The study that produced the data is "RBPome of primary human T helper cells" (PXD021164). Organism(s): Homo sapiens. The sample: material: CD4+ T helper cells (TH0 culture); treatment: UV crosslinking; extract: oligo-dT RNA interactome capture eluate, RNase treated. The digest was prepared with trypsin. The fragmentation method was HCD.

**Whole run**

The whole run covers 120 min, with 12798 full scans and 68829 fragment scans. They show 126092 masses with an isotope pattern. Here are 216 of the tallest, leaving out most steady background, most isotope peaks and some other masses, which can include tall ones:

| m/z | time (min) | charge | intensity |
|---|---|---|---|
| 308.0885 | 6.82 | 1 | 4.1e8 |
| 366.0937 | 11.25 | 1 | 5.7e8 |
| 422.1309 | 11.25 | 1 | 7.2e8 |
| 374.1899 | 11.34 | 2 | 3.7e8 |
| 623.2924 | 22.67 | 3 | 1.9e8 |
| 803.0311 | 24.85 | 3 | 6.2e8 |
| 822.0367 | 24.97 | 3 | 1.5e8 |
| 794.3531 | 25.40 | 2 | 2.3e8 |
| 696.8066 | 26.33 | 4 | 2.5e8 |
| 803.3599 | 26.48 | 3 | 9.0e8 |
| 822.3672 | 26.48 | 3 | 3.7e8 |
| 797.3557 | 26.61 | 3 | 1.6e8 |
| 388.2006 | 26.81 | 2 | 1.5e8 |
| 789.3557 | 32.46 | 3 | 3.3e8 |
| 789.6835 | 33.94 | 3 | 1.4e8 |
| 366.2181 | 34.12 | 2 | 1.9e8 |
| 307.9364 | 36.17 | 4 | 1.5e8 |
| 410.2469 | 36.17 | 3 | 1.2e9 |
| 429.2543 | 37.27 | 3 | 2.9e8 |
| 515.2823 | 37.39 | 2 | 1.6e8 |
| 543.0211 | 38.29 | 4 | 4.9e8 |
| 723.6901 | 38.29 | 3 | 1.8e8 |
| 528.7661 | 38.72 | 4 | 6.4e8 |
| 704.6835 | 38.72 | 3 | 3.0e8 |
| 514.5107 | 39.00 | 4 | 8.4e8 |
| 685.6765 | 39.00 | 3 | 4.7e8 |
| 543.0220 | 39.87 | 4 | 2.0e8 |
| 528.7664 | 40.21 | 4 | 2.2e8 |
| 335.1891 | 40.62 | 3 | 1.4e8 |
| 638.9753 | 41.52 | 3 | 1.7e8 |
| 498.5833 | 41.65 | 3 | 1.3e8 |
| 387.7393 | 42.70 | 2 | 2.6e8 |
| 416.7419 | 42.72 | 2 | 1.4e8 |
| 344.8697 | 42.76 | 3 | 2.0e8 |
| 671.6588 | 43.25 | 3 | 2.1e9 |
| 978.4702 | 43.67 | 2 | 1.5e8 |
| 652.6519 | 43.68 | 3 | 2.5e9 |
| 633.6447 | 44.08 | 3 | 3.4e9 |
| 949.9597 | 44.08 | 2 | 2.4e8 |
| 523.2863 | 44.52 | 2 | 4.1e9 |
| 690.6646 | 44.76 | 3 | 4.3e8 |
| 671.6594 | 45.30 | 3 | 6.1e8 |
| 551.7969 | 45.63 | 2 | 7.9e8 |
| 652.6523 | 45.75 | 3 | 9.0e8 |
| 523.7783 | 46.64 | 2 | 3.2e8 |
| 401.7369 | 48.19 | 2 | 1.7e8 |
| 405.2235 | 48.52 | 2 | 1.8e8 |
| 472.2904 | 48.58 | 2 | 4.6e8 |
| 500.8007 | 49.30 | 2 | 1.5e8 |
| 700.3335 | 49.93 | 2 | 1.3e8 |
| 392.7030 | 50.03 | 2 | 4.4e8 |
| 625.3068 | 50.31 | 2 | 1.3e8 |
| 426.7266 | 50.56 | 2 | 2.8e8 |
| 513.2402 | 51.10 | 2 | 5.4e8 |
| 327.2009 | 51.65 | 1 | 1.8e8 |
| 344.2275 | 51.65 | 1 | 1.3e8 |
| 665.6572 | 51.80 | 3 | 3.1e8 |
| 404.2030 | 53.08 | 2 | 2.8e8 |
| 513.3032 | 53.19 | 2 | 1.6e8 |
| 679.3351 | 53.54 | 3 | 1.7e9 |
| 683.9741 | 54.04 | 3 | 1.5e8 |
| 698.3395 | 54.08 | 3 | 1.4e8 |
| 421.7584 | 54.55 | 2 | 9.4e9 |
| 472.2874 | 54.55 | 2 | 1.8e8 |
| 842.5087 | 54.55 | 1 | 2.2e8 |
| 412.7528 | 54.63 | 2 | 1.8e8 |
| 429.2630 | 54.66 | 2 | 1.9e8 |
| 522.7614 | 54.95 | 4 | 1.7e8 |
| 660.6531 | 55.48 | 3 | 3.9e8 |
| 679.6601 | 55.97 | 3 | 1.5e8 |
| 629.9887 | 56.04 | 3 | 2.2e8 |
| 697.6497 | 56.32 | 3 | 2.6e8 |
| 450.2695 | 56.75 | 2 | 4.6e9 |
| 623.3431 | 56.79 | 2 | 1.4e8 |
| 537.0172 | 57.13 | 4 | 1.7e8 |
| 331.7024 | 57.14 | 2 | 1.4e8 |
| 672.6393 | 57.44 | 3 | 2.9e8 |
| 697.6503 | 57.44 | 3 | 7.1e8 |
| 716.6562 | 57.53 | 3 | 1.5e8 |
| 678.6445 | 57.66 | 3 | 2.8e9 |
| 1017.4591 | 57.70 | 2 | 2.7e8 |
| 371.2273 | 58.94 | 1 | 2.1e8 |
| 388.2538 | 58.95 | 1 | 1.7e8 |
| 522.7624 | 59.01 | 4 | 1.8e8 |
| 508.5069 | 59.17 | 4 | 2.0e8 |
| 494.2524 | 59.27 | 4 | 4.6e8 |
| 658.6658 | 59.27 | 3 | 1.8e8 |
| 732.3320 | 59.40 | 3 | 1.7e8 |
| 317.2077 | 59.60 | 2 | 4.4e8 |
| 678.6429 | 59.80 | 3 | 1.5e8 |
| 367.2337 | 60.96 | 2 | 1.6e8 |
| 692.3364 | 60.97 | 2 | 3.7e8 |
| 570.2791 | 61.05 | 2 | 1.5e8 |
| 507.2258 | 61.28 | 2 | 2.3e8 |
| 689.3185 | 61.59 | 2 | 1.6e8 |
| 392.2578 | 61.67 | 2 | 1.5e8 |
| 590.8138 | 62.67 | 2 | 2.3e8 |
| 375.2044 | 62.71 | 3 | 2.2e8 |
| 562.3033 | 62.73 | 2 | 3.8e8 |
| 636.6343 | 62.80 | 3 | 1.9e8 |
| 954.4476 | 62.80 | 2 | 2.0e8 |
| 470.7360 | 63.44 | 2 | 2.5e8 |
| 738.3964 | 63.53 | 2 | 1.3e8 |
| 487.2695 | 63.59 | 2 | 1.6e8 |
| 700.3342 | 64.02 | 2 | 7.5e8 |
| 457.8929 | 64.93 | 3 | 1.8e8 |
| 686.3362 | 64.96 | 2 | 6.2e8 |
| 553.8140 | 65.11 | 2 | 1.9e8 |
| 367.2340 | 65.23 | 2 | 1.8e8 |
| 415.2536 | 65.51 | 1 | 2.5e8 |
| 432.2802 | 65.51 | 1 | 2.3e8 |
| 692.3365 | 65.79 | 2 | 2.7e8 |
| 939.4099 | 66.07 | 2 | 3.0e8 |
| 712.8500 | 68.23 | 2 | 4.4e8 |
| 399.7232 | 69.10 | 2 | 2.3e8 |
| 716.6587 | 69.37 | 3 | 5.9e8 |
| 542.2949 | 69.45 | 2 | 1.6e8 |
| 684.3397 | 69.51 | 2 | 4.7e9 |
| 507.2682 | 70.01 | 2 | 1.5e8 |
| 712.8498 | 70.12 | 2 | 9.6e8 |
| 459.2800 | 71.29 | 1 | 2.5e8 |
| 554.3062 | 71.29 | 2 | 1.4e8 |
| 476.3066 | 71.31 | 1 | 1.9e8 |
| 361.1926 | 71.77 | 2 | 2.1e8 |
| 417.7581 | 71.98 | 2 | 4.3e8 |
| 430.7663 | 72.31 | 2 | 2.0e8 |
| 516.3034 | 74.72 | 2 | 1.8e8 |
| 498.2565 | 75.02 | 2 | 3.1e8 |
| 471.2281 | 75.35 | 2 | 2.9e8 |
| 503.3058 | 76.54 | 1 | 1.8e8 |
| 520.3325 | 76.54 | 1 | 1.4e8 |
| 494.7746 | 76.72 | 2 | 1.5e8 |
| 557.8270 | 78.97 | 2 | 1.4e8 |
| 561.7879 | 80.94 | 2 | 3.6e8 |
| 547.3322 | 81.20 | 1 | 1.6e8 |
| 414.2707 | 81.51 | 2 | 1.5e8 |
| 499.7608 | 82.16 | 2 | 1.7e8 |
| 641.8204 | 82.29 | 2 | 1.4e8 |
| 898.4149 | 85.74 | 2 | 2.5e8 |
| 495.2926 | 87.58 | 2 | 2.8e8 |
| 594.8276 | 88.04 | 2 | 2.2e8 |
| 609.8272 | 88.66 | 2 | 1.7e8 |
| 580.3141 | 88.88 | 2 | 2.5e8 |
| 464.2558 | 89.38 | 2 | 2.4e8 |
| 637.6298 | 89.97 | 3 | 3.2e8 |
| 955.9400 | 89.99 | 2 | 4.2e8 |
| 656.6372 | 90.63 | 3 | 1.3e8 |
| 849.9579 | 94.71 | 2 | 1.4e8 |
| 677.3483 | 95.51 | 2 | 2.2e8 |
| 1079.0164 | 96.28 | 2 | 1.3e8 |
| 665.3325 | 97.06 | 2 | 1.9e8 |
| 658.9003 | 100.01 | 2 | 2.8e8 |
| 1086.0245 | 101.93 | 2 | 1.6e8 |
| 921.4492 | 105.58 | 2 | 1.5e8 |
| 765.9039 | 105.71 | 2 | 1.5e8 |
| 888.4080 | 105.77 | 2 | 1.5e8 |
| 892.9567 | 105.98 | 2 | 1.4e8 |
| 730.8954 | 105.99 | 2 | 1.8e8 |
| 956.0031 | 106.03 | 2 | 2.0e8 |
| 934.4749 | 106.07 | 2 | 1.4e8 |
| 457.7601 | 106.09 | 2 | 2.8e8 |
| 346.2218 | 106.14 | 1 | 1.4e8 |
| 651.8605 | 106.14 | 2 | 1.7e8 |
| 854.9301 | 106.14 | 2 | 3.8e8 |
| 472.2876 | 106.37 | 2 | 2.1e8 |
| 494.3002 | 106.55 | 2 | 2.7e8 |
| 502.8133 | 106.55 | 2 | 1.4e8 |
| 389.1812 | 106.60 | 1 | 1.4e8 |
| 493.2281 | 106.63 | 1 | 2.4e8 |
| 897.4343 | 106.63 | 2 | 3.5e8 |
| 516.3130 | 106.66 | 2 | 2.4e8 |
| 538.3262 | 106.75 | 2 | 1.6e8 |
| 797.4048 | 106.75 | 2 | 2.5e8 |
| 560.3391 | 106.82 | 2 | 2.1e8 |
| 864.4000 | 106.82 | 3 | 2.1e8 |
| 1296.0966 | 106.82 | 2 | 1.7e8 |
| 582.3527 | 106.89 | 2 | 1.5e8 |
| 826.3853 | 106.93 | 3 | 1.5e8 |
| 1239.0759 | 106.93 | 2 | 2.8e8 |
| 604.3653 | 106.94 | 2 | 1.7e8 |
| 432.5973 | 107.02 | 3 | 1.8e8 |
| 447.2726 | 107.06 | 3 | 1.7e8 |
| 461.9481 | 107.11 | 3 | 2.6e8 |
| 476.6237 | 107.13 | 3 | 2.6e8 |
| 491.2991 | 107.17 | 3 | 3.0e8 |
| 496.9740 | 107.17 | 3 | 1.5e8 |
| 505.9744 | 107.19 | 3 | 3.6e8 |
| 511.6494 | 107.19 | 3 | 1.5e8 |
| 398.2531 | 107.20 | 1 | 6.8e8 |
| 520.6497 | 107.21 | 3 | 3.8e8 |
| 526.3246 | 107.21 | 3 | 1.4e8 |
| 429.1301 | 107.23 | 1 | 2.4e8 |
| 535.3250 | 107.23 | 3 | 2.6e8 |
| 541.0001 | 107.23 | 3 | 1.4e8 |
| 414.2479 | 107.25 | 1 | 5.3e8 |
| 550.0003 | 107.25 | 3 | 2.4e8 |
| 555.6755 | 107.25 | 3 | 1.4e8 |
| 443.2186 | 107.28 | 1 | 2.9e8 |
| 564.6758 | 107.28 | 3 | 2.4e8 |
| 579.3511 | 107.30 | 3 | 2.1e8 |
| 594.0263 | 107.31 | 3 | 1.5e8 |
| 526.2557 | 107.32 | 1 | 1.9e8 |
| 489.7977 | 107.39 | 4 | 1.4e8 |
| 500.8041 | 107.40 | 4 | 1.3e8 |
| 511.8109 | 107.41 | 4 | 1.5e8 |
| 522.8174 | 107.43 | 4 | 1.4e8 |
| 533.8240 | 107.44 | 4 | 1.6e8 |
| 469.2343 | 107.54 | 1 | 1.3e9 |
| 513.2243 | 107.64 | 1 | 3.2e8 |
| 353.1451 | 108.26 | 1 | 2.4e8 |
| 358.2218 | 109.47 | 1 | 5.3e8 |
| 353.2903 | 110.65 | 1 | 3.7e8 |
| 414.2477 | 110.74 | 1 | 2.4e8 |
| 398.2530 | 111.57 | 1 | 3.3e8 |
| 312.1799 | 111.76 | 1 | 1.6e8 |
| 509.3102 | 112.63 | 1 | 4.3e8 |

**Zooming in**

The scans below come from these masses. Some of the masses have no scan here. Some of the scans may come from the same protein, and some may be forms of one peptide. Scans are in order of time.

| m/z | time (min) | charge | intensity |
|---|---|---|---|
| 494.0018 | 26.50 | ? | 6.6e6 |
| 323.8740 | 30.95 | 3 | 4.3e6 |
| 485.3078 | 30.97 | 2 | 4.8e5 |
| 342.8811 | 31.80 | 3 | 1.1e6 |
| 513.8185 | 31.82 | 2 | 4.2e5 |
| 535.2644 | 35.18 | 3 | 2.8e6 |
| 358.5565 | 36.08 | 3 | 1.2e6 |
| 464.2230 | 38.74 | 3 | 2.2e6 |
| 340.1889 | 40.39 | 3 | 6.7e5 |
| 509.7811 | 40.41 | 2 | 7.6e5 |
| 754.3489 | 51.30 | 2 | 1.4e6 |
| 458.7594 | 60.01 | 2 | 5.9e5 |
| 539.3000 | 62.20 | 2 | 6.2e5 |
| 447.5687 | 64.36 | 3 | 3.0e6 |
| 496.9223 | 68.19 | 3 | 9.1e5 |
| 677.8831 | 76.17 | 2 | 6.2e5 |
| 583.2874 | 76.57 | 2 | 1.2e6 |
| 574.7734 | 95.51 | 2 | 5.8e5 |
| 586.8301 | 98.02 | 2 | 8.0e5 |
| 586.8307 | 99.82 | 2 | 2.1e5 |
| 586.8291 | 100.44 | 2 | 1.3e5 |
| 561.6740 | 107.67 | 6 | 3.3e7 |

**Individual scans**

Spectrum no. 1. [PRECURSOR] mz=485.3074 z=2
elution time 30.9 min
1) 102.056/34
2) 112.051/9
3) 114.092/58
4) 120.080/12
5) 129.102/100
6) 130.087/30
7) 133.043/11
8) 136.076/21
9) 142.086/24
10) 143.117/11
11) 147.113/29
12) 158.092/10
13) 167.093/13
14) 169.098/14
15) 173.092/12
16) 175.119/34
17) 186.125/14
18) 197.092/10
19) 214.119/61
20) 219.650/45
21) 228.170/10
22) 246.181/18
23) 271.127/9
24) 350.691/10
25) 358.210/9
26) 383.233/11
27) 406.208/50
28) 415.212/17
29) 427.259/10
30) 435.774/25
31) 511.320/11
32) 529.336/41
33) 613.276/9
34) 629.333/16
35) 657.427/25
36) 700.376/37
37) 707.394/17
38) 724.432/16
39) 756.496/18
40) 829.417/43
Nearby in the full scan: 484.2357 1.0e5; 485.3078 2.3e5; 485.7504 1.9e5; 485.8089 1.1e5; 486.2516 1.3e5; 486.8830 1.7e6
Possible identities:
1) VNVKPSVVK - high, 99%
Source protein: Zinc finger CCCH domain-containing protein 11A (ZC3H11A, O75152)
Ions assigned:
- 129.102: y1-H2O
- 214.119: b2
- 529.336: y5
- 130.087: y1-NH3
- 147.113: y1
- 657.427: y6
- 435.774: y8++
- 246.181: y2
- 756.496: y7
- 724.432: b7
- 186.125: a2
- 511.320: y5-H2O
- 228.170: y2-H2O
- 197.092: b2-NH3
- 427.259: y8-NH3++

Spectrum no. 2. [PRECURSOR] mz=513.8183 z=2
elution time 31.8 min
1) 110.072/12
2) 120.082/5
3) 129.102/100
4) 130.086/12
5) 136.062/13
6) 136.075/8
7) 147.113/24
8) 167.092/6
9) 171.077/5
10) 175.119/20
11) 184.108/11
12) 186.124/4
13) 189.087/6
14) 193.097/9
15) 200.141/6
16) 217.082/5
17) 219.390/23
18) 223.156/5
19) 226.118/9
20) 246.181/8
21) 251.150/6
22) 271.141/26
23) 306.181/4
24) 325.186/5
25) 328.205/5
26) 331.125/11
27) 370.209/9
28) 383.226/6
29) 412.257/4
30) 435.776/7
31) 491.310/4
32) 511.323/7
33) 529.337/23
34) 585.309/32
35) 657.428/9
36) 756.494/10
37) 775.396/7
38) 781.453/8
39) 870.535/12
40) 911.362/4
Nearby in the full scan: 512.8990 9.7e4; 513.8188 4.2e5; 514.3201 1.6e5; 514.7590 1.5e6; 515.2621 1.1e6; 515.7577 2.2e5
Compared with scan 1, this peptide measures about 57.02 Da heavier. Recurring here: that scan's y1, y2, y5, y6, y7 and y8++. Shifted by that mass: that scan's b2 to 271.141, b7 to 781.453.
Possible identities:
1) [+57.0215]-VNVKPSVVK - fairly high, 85%
Source protein: Zinc finger CCCH domain-containing protein 11A (ZC3H11A, O75152)
Ions assigned:
- 129.102: a1
- 271.141: b2
- 147.113: y1
- 529.337: y5
- 130.086: y1-NH3
- 870.535: y8
- 756.494: y7
- 370.209: b3
- 657.428: y6
- 246.181: y2
- 781.453: b7
- 435.776: y8++
- 511.323: y5-H2O
- 383.226: internal PSVV
- 412.257: internal VKPS

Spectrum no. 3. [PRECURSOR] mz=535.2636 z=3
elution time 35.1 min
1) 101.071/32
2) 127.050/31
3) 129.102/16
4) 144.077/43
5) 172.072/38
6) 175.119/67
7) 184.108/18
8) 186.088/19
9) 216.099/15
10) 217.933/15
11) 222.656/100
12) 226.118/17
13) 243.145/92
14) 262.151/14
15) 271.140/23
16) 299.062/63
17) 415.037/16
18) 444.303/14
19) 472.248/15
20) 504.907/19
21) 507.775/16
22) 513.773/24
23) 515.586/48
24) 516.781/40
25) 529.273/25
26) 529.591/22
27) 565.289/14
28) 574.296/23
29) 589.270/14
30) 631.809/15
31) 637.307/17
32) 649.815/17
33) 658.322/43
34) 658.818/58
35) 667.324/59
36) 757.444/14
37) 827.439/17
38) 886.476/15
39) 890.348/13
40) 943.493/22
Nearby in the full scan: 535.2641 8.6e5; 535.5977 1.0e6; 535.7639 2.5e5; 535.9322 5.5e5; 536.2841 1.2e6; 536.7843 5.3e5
Possible identities:
1) [+57.0215]-NVADDTRSEDLRR - fairly high, 90%
Source protein: Serine/arginine-rich splicing factor 10 (SRSF10, O75494)
Ions assigned:
- 222.656: y3++
- 243.145: a2
- 175.119: y1
- 667.324: y11++
- 658.818: y11-NH3++
- 658.322: y11-H2O++
- 144.077: a1
- 516.781: y8++
- 172.072: b1
- 574.296: y9++
- 271.140: b2
- 529.591: precursor-NH3+++
- 507.775: y8-H2O++
- 631.809: y10++
- 565.289: y9-H2O++
- 444.303: y3

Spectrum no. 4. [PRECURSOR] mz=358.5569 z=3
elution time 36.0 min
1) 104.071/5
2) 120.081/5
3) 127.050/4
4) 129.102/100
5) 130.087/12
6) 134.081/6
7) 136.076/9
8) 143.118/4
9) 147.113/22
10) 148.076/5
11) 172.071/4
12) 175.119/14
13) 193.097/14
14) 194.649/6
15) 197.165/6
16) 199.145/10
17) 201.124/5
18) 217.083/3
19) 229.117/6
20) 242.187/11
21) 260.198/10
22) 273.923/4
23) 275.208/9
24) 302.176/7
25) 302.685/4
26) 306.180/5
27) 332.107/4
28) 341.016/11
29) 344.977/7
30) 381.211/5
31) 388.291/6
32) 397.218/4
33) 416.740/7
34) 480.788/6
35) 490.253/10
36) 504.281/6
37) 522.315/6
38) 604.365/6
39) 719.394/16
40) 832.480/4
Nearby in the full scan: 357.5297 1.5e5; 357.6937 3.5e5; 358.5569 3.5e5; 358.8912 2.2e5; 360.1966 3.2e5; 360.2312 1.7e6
Possible identities:
1) LKIDSEIKK - high, 99%
Source protein: Zinc finger CCCH domain-containing protein 11A (ZC3H11A, O75152)
Ions assigned:
- 129.102: y1-H2O
- 147.113: y1
- 719.394: y6
- 130.087: y1-NH3
- 242.187: b2
- 275.208: y2
- 416.740: y7++
- 194.649: y3++
- 480.788: y8++
- 604.365: y5
- 388.291: y3
- 302.685: y5++
- 832.480: y7
- 332.107: internal DSE

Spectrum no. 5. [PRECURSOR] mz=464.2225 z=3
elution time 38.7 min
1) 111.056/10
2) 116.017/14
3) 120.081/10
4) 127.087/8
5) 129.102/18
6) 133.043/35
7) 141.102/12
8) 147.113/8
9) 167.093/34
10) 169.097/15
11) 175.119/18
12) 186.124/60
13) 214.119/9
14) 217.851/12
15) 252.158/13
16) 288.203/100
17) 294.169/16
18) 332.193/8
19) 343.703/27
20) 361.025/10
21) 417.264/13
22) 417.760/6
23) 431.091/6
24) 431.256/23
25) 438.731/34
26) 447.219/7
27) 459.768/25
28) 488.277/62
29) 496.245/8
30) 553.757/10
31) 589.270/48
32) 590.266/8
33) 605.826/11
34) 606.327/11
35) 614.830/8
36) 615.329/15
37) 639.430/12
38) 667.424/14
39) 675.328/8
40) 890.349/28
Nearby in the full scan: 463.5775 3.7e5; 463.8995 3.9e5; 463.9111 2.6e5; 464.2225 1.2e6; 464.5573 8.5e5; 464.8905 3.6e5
Possible identities:
1) NVADDTRSEDLR - high, 99%
Source protein: Serine/arginine-rich splicing factor 10 (SRSF10, O75494)
Ions assigned:
- 288.203: y2
- 186.124: a2
- 589.270: y10++
- 438.731: y7++
- 175.119: y1
- 553.757: y9++
- 214.119: b2
- 496.245: y8++

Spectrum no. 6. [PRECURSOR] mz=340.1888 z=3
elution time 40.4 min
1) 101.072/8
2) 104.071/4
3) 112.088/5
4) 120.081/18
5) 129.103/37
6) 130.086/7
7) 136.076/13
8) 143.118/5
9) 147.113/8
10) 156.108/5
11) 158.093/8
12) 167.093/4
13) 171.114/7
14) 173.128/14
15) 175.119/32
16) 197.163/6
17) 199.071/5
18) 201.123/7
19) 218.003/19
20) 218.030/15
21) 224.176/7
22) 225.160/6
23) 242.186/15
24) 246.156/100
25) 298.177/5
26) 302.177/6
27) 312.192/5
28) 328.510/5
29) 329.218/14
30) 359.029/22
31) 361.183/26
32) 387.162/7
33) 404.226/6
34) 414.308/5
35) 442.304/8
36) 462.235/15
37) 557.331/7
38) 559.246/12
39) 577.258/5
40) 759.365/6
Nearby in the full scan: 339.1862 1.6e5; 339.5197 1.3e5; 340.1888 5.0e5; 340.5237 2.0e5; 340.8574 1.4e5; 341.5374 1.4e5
Possible identities:
1) KLSLDTDAR - high, 99%
Source protein: SAFB-like transcription modulator (SLTM, Q9NWH9)
Ions assigned:
- 246.156: y2
- 175.119: y1
- 361.183: y3
- 242.186: b2
- 462.235: y4
- 173.128: internal LS-CO
- 329.218: b3
- 559.246: y5-H2O
- 442.304: b4
- 158.093: y1-NH3
- 201.123: internal LS
- 557.331: b5
- 224.176: b2-H2O
- 759.365: y7-H2O
- 225.160: b2-NH3
- 414.308: a4
- 577.258: y5
- 312.192: b3-NH3
- 156.108: b3-H2O++
- 112.088: Imm-R-NH3

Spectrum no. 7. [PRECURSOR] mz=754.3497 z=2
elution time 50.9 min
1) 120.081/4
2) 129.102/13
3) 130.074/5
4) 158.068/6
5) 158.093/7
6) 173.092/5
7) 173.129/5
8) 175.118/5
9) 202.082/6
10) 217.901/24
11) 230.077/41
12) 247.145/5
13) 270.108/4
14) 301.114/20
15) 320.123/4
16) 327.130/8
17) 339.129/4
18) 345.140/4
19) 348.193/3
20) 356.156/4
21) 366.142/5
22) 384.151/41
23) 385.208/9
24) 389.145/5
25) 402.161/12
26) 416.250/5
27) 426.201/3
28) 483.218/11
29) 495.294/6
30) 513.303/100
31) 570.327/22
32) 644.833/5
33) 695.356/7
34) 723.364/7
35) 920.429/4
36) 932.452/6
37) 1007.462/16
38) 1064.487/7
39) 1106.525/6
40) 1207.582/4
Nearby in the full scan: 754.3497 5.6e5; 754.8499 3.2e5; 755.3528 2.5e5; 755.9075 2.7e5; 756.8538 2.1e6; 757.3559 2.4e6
Possible identities:
1) [+57.0215]-GDATVSYEDPPTAK - medium, 65%
2) GD[+57.0215]ATVSYEDPPTAK - very low, 10%
The fragments leave the site open.
Source protein: RNA-binding protein EWS (EWSR1, Q01844), if the peptide is right
Ions assigned under the best match:
- 513.303: y5
- 384.151: b4-H2O
- 230.077: b2
- 301.114: b3
- 1007.462: y9
- 129.102: y1-H2O
- 402.161: b4
- 483.218: b5-H2O
- 1106.525: y10
- 495.294: y5-H2O
- 202.082: a2
- 173.092: internal AT
- 416.250: y4
- 920.429: y8
- 1207.582: y11

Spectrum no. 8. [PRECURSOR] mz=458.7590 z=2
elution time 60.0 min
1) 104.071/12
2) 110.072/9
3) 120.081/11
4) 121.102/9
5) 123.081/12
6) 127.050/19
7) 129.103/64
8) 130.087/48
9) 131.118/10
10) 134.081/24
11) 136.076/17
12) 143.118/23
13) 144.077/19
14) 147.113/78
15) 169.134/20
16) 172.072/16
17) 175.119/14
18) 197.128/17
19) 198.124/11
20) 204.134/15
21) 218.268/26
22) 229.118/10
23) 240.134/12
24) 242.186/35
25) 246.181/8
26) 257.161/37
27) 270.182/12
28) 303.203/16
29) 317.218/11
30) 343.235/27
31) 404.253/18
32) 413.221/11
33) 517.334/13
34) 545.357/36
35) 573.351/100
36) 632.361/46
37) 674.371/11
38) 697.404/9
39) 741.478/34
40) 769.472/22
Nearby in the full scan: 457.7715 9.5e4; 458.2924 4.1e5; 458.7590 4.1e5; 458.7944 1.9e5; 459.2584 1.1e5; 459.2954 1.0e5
Possible identities:
1) [+57.0215]-NLDITGVK - fairly high, 90%
Source protein: SAFB-like transcription modulator (SLTM, Q9NWH9)
Ions assigned:
- 147.113: y1
- 129.103: y1-H2O
- 130.087: y1-NH3
- 632.361: y6
- 257.161: a2
- 144.077: a1
- 404.253: y4
- 172.072: b1
- 303.203: y3
- 517.334: y5
- 246.181: y2

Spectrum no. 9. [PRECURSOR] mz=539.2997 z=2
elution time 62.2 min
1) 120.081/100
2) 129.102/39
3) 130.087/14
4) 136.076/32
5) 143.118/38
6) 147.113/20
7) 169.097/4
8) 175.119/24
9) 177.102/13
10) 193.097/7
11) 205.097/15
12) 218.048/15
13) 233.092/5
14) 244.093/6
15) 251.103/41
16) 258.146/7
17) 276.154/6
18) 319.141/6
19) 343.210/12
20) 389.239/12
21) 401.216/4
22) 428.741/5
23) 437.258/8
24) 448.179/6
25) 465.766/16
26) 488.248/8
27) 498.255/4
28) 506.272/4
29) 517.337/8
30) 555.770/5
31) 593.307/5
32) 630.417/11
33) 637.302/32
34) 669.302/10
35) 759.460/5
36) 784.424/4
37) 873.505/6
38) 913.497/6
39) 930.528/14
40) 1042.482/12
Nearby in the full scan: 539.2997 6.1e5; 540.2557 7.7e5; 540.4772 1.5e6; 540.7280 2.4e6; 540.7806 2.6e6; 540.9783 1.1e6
Possible identities:
1) [+57.0215]-FLNEKLEK - fairly high, 85%
Source protein: Activating signal cointegrator 1 complex subunit 3 (ASCC3, Q8N3C0) (or a close relative)
Ions assigned:
- 120.081: Imm-F
- 129.102: y1-H2O
- 147.113: y1
- 205.097: b1
- 130.087: y1-NH3
- 177.102: a1
- 389.239: y3
- 437.258: y7++
- 517.337: y4
- 258.146: y2-H2O
- 276.154: y2
- 873.505: y7
- 428.741: y7-NH3++
- 784.424: b6-H2O

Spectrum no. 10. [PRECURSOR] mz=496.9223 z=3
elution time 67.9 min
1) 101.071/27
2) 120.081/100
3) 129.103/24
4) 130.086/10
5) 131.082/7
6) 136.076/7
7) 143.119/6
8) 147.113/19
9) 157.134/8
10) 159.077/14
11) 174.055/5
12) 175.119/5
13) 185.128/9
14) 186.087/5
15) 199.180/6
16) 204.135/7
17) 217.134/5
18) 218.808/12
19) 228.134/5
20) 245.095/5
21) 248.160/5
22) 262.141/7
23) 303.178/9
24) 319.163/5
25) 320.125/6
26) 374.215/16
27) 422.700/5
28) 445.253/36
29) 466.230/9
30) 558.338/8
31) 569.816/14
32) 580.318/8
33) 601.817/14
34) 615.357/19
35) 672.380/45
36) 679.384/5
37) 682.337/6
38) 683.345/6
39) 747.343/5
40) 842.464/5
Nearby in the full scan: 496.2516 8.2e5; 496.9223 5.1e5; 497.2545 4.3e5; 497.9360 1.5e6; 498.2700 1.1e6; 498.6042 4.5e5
Possible identities:
1) TGQPM[+15.9949]IH[+57.0215]IYLDK - very low, 25%
2) TGQPM[+15.9949]IHIYLD[+57.0215]K - very low, 10%
The fragments leave the site open.
Source protein: RNA-binding protein EWS (EWSR1, Q01844), if the peptide is right
Ions assigned under the best match:
- 101.071: Imm-Q
- 129.103: y1-H2O
- 147.113: y1
- 601.817: y9++
- 569.816: y9-CH4SO++
- 159.077: b2
- 130.086: y1-NH3
- 131.082: a2
- 136.076: Imm-Y
- 262.141: y2

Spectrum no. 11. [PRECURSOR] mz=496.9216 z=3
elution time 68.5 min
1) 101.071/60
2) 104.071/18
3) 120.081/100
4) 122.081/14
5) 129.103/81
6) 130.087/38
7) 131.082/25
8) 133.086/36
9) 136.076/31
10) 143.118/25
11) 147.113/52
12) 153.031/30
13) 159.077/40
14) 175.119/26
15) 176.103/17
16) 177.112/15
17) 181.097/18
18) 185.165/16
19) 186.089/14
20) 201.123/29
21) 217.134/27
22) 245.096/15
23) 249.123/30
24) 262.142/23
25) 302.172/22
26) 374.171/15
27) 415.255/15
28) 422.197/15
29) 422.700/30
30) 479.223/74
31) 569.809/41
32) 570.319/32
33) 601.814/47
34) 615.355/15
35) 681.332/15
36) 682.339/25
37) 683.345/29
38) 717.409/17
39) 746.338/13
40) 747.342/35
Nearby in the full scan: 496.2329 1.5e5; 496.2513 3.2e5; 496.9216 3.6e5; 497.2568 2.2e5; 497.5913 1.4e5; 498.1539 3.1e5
Possible identities:
1) TGQPM[+15.9949]IH[+57.0215]IYLDK - very low, 35%
Source protein: RNA-binding protein EWS (EWSR1, Q01844), if the peptide is right
Ions assigned:
- 129.103: y1-H2O
- 101.071: Imm-Q
- 147.113: y1
- 601.814: y9++
- 159.077: b2
- 130.087: y1-NH3
- 136.076: Imm-Y
- 131.082: a2
- 262.142: y2

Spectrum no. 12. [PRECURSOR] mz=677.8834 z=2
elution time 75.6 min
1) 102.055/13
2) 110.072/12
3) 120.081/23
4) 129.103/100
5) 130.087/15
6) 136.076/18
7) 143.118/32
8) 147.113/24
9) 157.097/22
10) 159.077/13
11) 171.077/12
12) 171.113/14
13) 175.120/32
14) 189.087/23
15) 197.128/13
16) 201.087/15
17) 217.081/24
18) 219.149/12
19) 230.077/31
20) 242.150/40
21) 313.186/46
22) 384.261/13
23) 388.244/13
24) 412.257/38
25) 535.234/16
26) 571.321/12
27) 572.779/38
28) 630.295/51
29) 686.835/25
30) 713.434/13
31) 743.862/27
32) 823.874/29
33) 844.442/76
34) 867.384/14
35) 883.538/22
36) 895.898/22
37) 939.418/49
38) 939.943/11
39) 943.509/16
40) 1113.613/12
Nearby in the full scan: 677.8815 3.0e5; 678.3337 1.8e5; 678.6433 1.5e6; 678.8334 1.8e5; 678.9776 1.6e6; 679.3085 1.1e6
Possible identities:
1) AAVAVVPLVSE[+57.0215]DK - low, 40%
2) AAVAVVPLVSED[+57.0215]K - very low, 35%
The fragments leave the site open.
Source protein: Zinc finger CCCH domain-containing protein 11A (ZC3H11A, O75152), if the peptide is right
Ions assigned under the best match:
- 129.103: y1-H2O
- 844.442: y7
- 313.186: b4
- 242.150: b3
- 412.257: b5
- 147.113: y1
- 943.509: y8
- 535.234: y4
- 130.087: y1-NH3
- 384.261: a5
- 1113.613: y10

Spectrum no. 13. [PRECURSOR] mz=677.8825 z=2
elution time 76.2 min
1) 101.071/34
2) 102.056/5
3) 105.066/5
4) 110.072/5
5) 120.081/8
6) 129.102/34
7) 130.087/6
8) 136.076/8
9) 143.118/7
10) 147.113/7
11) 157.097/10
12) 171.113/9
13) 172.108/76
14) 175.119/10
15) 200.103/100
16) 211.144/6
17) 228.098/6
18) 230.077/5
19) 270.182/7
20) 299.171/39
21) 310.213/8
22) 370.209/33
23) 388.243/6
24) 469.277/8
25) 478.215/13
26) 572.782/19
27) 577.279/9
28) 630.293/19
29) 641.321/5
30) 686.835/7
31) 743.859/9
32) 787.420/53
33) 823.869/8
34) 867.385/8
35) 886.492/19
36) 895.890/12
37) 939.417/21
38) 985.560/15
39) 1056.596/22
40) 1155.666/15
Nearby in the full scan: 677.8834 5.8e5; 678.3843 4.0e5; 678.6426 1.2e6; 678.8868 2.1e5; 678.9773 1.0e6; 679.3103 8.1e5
Possible identities:
1) [+57.0215]-AAVAVVPLVSEDK - medium, 70%
Source protein: Zinc finger CCCH domain-containing protein 11A (ZC3H11A, O75152), if the peptide is right
Ions assigned:
- 200.103: b2
- 172.108: a2
- 787.420: y7
- 299.171: b3
- 129.102: y1-H2O
- 101.071: a1
- 370.209: b4
- 1056.596: y10
- 886.492: y8
- 985.560: y9
- 1155.666: y11
- 478.215: y4
- 577.279: y5
- 171.113: internal AV
- 310.213: internal VPL
- 469.277: b5
- 147.113: y1
- 270.182: internal VAV
- 143.118: internal AV-CO
- 211.144: internal PL
- 130.087: y1-NH3
- 102.056: Imm-E

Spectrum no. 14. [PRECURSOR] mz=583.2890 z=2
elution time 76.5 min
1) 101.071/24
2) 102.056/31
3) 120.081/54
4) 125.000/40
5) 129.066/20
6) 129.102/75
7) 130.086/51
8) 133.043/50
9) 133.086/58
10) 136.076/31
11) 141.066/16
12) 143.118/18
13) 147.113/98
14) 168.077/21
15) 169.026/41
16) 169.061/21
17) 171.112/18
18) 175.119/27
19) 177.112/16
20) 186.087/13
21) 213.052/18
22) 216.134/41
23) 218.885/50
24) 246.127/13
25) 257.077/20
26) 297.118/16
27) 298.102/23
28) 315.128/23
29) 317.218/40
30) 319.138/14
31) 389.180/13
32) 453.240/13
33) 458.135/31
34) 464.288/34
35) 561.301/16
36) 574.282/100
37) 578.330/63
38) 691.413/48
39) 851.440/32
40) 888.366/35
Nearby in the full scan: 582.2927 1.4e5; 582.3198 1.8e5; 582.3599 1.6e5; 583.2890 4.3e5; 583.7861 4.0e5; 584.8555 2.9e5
Possible identities:
1) QGEC[+57.0215]LNFGIK - high, 99%
Source protein: Zinc finger CCCH domain-containing protein 11A (ZC3H11A, O75152)
Ions assigned:
- 574.282: precursor-H2O++
- 147.113: y1
- 129.102: y1-H2O
- 578.330: y5
- 120.081: Imm-F
- 130.086: y1-NH3
- 133.043: Imm-C(cam)
- 691.413: y6
- 317.218: y3
- 888.366: b8-H2O
- 464.288: y4
- 851.440: y7
- 458.135: b4-NH3
- 102.056: Imm-E
- 101.071: a1
- 315.128: b3
- 298.102: b3-NH3
- 169.061: b2-NH3
- 168.077: b2-H2O
- 143.118: internal GI-CO
- 171.112: internal GI
- 561.301: y5-NH3
- 297.118: b3-H2O
- 319.138: internal NFG
- 186.087: b2

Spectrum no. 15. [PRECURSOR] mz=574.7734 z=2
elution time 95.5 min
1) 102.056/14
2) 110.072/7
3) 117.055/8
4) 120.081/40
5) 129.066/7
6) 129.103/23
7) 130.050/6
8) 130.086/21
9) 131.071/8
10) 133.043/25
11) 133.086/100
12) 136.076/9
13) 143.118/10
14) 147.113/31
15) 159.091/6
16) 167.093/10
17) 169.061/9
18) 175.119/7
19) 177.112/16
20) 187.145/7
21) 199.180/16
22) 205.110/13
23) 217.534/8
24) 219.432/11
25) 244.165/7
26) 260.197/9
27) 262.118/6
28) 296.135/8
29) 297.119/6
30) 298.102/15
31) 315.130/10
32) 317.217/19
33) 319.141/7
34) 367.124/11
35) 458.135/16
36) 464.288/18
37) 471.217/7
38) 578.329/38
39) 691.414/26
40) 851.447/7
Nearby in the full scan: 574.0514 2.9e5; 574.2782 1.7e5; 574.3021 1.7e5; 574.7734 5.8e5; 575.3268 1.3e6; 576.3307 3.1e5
Relative to scan 14, the neutral mass is about 17.03 Da lighter. The peaks in common include that scan's y1, y3, y4, y5, y6 and y7. Shifted by that mass: that scan's b2 to 169.061, b3 to 298.102.
Possible identities:
1) [-17.0265]-QGEC[+57.0215]LNFGIK - high, 99%
Source protein: Zinc finger CCCH domain-containing protein 11A (ZC3H11A, O75152)
Ions assigned:
- 120.081: Imm-F
- 578.329: y5
- 147.113: y1
- 691.414: y6
- 133.043: Imm-C(cam)
- 129.103: y1-H2O
- 130.086: y1-NH3
- 317.217: y3
- 464.288: y4
- 458.135: b4
- 298.102: b3
- 102.056: Imm-E
- 260.197: y2
- 169.061: b2
- 319.141: internal NFG
- 851.447: y7
- 262.118: internal NF

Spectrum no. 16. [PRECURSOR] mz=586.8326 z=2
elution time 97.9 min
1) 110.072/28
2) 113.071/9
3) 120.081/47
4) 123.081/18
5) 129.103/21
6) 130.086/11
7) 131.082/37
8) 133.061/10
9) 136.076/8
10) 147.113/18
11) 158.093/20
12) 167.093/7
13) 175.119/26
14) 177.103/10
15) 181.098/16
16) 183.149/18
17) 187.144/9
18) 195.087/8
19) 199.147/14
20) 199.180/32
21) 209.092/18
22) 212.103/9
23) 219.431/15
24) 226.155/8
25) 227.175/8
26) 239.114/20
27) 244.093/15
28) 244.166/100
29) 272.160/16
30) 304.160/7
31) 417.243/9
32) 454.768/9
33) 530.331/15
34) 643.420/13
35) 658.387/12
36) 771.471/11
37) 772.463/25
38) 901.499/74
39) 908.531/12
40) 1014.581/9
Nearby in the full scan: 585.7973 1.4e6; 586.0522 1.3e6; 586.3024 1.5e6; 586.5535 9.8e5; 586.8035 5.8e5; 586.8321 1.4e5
Possible identities:
1) [+57.0215]-TLEEILLER - medium, 80%
Source protein: Zinc finger CCCH domain-containing protein 11A (ZC3H11A, O75152), if the peptide is right
Ions assigned:
- 244.166: a2
- 901.499: y7
- 131.082: a1
- 199.180: internal IL-CO
- 175.119: y1
- 772.463: y6
- 158.093: y1-NH3
- 272.160: b2
- 530.331: y4
- 643.420: y5
- 1014.581: y8
- 417.243: y3
- 227.175: internal IL
- 304.160: y2

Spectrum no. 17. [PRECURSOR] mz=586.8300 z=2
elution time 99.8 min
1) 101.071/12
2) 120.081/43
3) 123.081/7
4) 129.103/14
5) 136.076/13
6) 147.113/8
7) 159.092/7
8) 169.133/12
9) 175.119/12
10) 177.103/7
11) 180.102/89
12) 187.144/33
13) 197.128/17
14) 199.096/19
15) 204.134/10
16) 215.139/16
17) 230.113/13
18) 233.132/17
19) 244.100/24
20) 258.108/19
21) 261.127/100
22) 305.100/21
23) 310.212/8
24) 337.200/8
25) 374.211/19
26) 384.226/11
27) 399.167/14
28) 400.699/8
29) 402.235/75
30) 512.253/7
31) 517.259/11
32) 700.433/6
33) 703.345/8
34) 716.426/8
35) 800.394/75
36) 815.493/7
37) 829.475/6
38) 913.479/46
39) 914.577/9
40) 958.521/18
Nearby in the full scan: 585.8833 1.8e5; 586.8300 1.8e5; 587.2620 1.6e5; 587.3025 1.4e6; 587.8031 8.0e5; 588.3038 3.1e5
Possible identities:
1) TLEEILLE[+57.0215]R - very low, 35%
Source protein: Zinc finger CCCH domain-containing protein 11A (ZC3H11A, O75152), if the peptide is right
Ions assigned:
- 187.144: a2
- 958.521: y7
- 197.128: b2-H2O
- 215.139: b2
- 175.119: y1
- 700.433: y5
- 829.475: y6

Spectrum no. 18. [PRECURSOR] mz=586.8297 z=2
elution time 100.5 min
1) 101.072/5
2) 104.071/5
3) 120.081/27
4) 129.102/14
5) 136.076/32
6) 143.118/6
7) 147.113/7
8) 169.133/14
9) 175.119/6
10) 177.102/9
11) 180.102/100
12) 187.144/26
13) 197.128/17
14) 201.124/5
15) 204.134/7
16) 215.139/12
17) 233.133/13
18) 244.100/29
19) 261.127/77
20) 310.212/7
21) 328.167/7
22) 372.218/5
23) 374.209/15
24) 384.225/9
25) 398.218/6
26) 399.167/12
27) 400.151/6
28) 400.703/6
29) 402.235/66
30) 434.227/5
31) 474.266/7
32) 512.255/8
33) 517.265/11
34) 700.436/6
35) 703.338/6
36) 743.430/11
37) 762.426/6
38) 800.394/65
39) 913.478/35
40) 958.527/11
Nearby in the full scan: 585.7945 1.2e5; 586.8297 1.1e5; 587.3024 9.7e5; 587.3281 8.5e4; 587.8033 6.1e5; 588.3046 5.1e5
Possible identities:
1) TLEEILLE[+57.0215]R - low, 40%
Source protein: Zinc finger CCCH domain-containing protein 11A (ZC3H11A, O75152), if the peptide is right
Ions assigned:
- 187.144: a2
- 197.128: b2-H2O
- 215.139: b2
- 958.527: y7
- 474.266: y3
- 175.119: y1
- 700.436: y5

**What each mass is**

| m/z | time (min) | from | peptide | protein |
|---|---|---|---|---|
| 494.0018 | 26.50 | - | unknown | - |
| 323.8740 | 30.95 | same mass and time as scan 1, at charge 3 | VNVKPSVVK | ZC3H11A |
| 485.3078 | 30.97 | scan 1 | VNVKPSVVK | ZC3H11A |
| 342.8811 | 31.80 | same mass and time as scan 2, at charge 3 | [+57.0215]-VNVKPSVVK | ZC3H11A |
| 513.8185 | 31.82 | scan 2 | [+57.0215]-VNVKPSVVK | ZC3H11A |
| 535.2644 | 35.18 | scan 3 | [+57.0215]-NVADDTRSEDLRR | SRSF10 |
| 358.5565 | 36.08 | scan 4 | LKIDSEIKK | ZC3H11A |
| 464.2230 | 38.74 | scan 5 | NVADDTRSEDLR | SRSF10 |
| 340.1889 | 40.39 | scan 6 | KLSLDTDAR | SLTM |
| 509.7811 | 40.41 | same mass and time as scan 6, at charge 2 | KLSLDTDAR | SLTM |
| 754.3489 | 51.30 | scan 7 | [+57.0215]-GDATVSYEDPPTAK (uncertain) | EWSR1, if the peptide is right |
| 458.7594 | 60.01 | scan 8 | [+57.0215]-NLDITGVK | SLTM |
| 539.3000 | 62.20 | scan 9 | [+57.0215]-FLNEKLEK | ASCC3 (or a close relative) |
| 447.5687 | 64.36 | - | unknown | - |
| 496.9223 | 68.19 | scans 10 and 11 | TGQPM[+15.9949]IH[+57.0215]IYLDK (only a guess) | EWSR1, if the peptide is right |
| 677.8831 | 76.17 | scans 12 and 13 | [+57.0215]-AAVAVVPLVSEDK (uncertain) | ZC3H11A, if the peptide is right |
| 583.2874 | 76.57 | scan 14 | QGEC[+57.0215]LNFGIK | ZC3H11A |
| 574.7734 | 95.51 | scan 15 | [-17.0265]-QGEC[+57.0215]LNFGIK | ZC3H11A |
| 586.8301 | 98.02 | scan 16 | [+57.0215]-TLEEILLER (uncertain) | ZC3H11A, if the peptide is right |
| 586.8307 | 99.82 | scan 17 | TLEEILLE[+57.0215]R (only a guess) | ZC3H11A, if the peptide is right |
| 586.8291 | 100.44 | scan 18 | TLEEILLE[+57.0215]R (only a guess) | ZC3H11A, if the peptide is right |
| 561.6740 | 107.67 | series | likely an ethoxylated polymer, in a series 44.026 Da apart in neutral mass | - |

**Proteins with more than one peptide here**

- Scans 1, 2, 4, 14 and 15: 3 peptides of Zinc finger CCCH domain-containing protein 11A (ZC3H11A, O75152). These scans cover residues 206-215, 434-442 and 651-659 of its 810 residues. Scans 12, 13, 16, 17 and 18 may belong here too.
- Scans 3 and 5: 2 peptides of Serine/arginine-rich splicing factor 10 (SRSF10, O75494). These scans cover residues 16-28 of its 262 residues.
- Scans 6 and 8: 2 peptides of SAFB-like transcription modulator (SLTM, Q9NWH9). These scans cover residues 38-45 and 746-754 of its 1034 residues.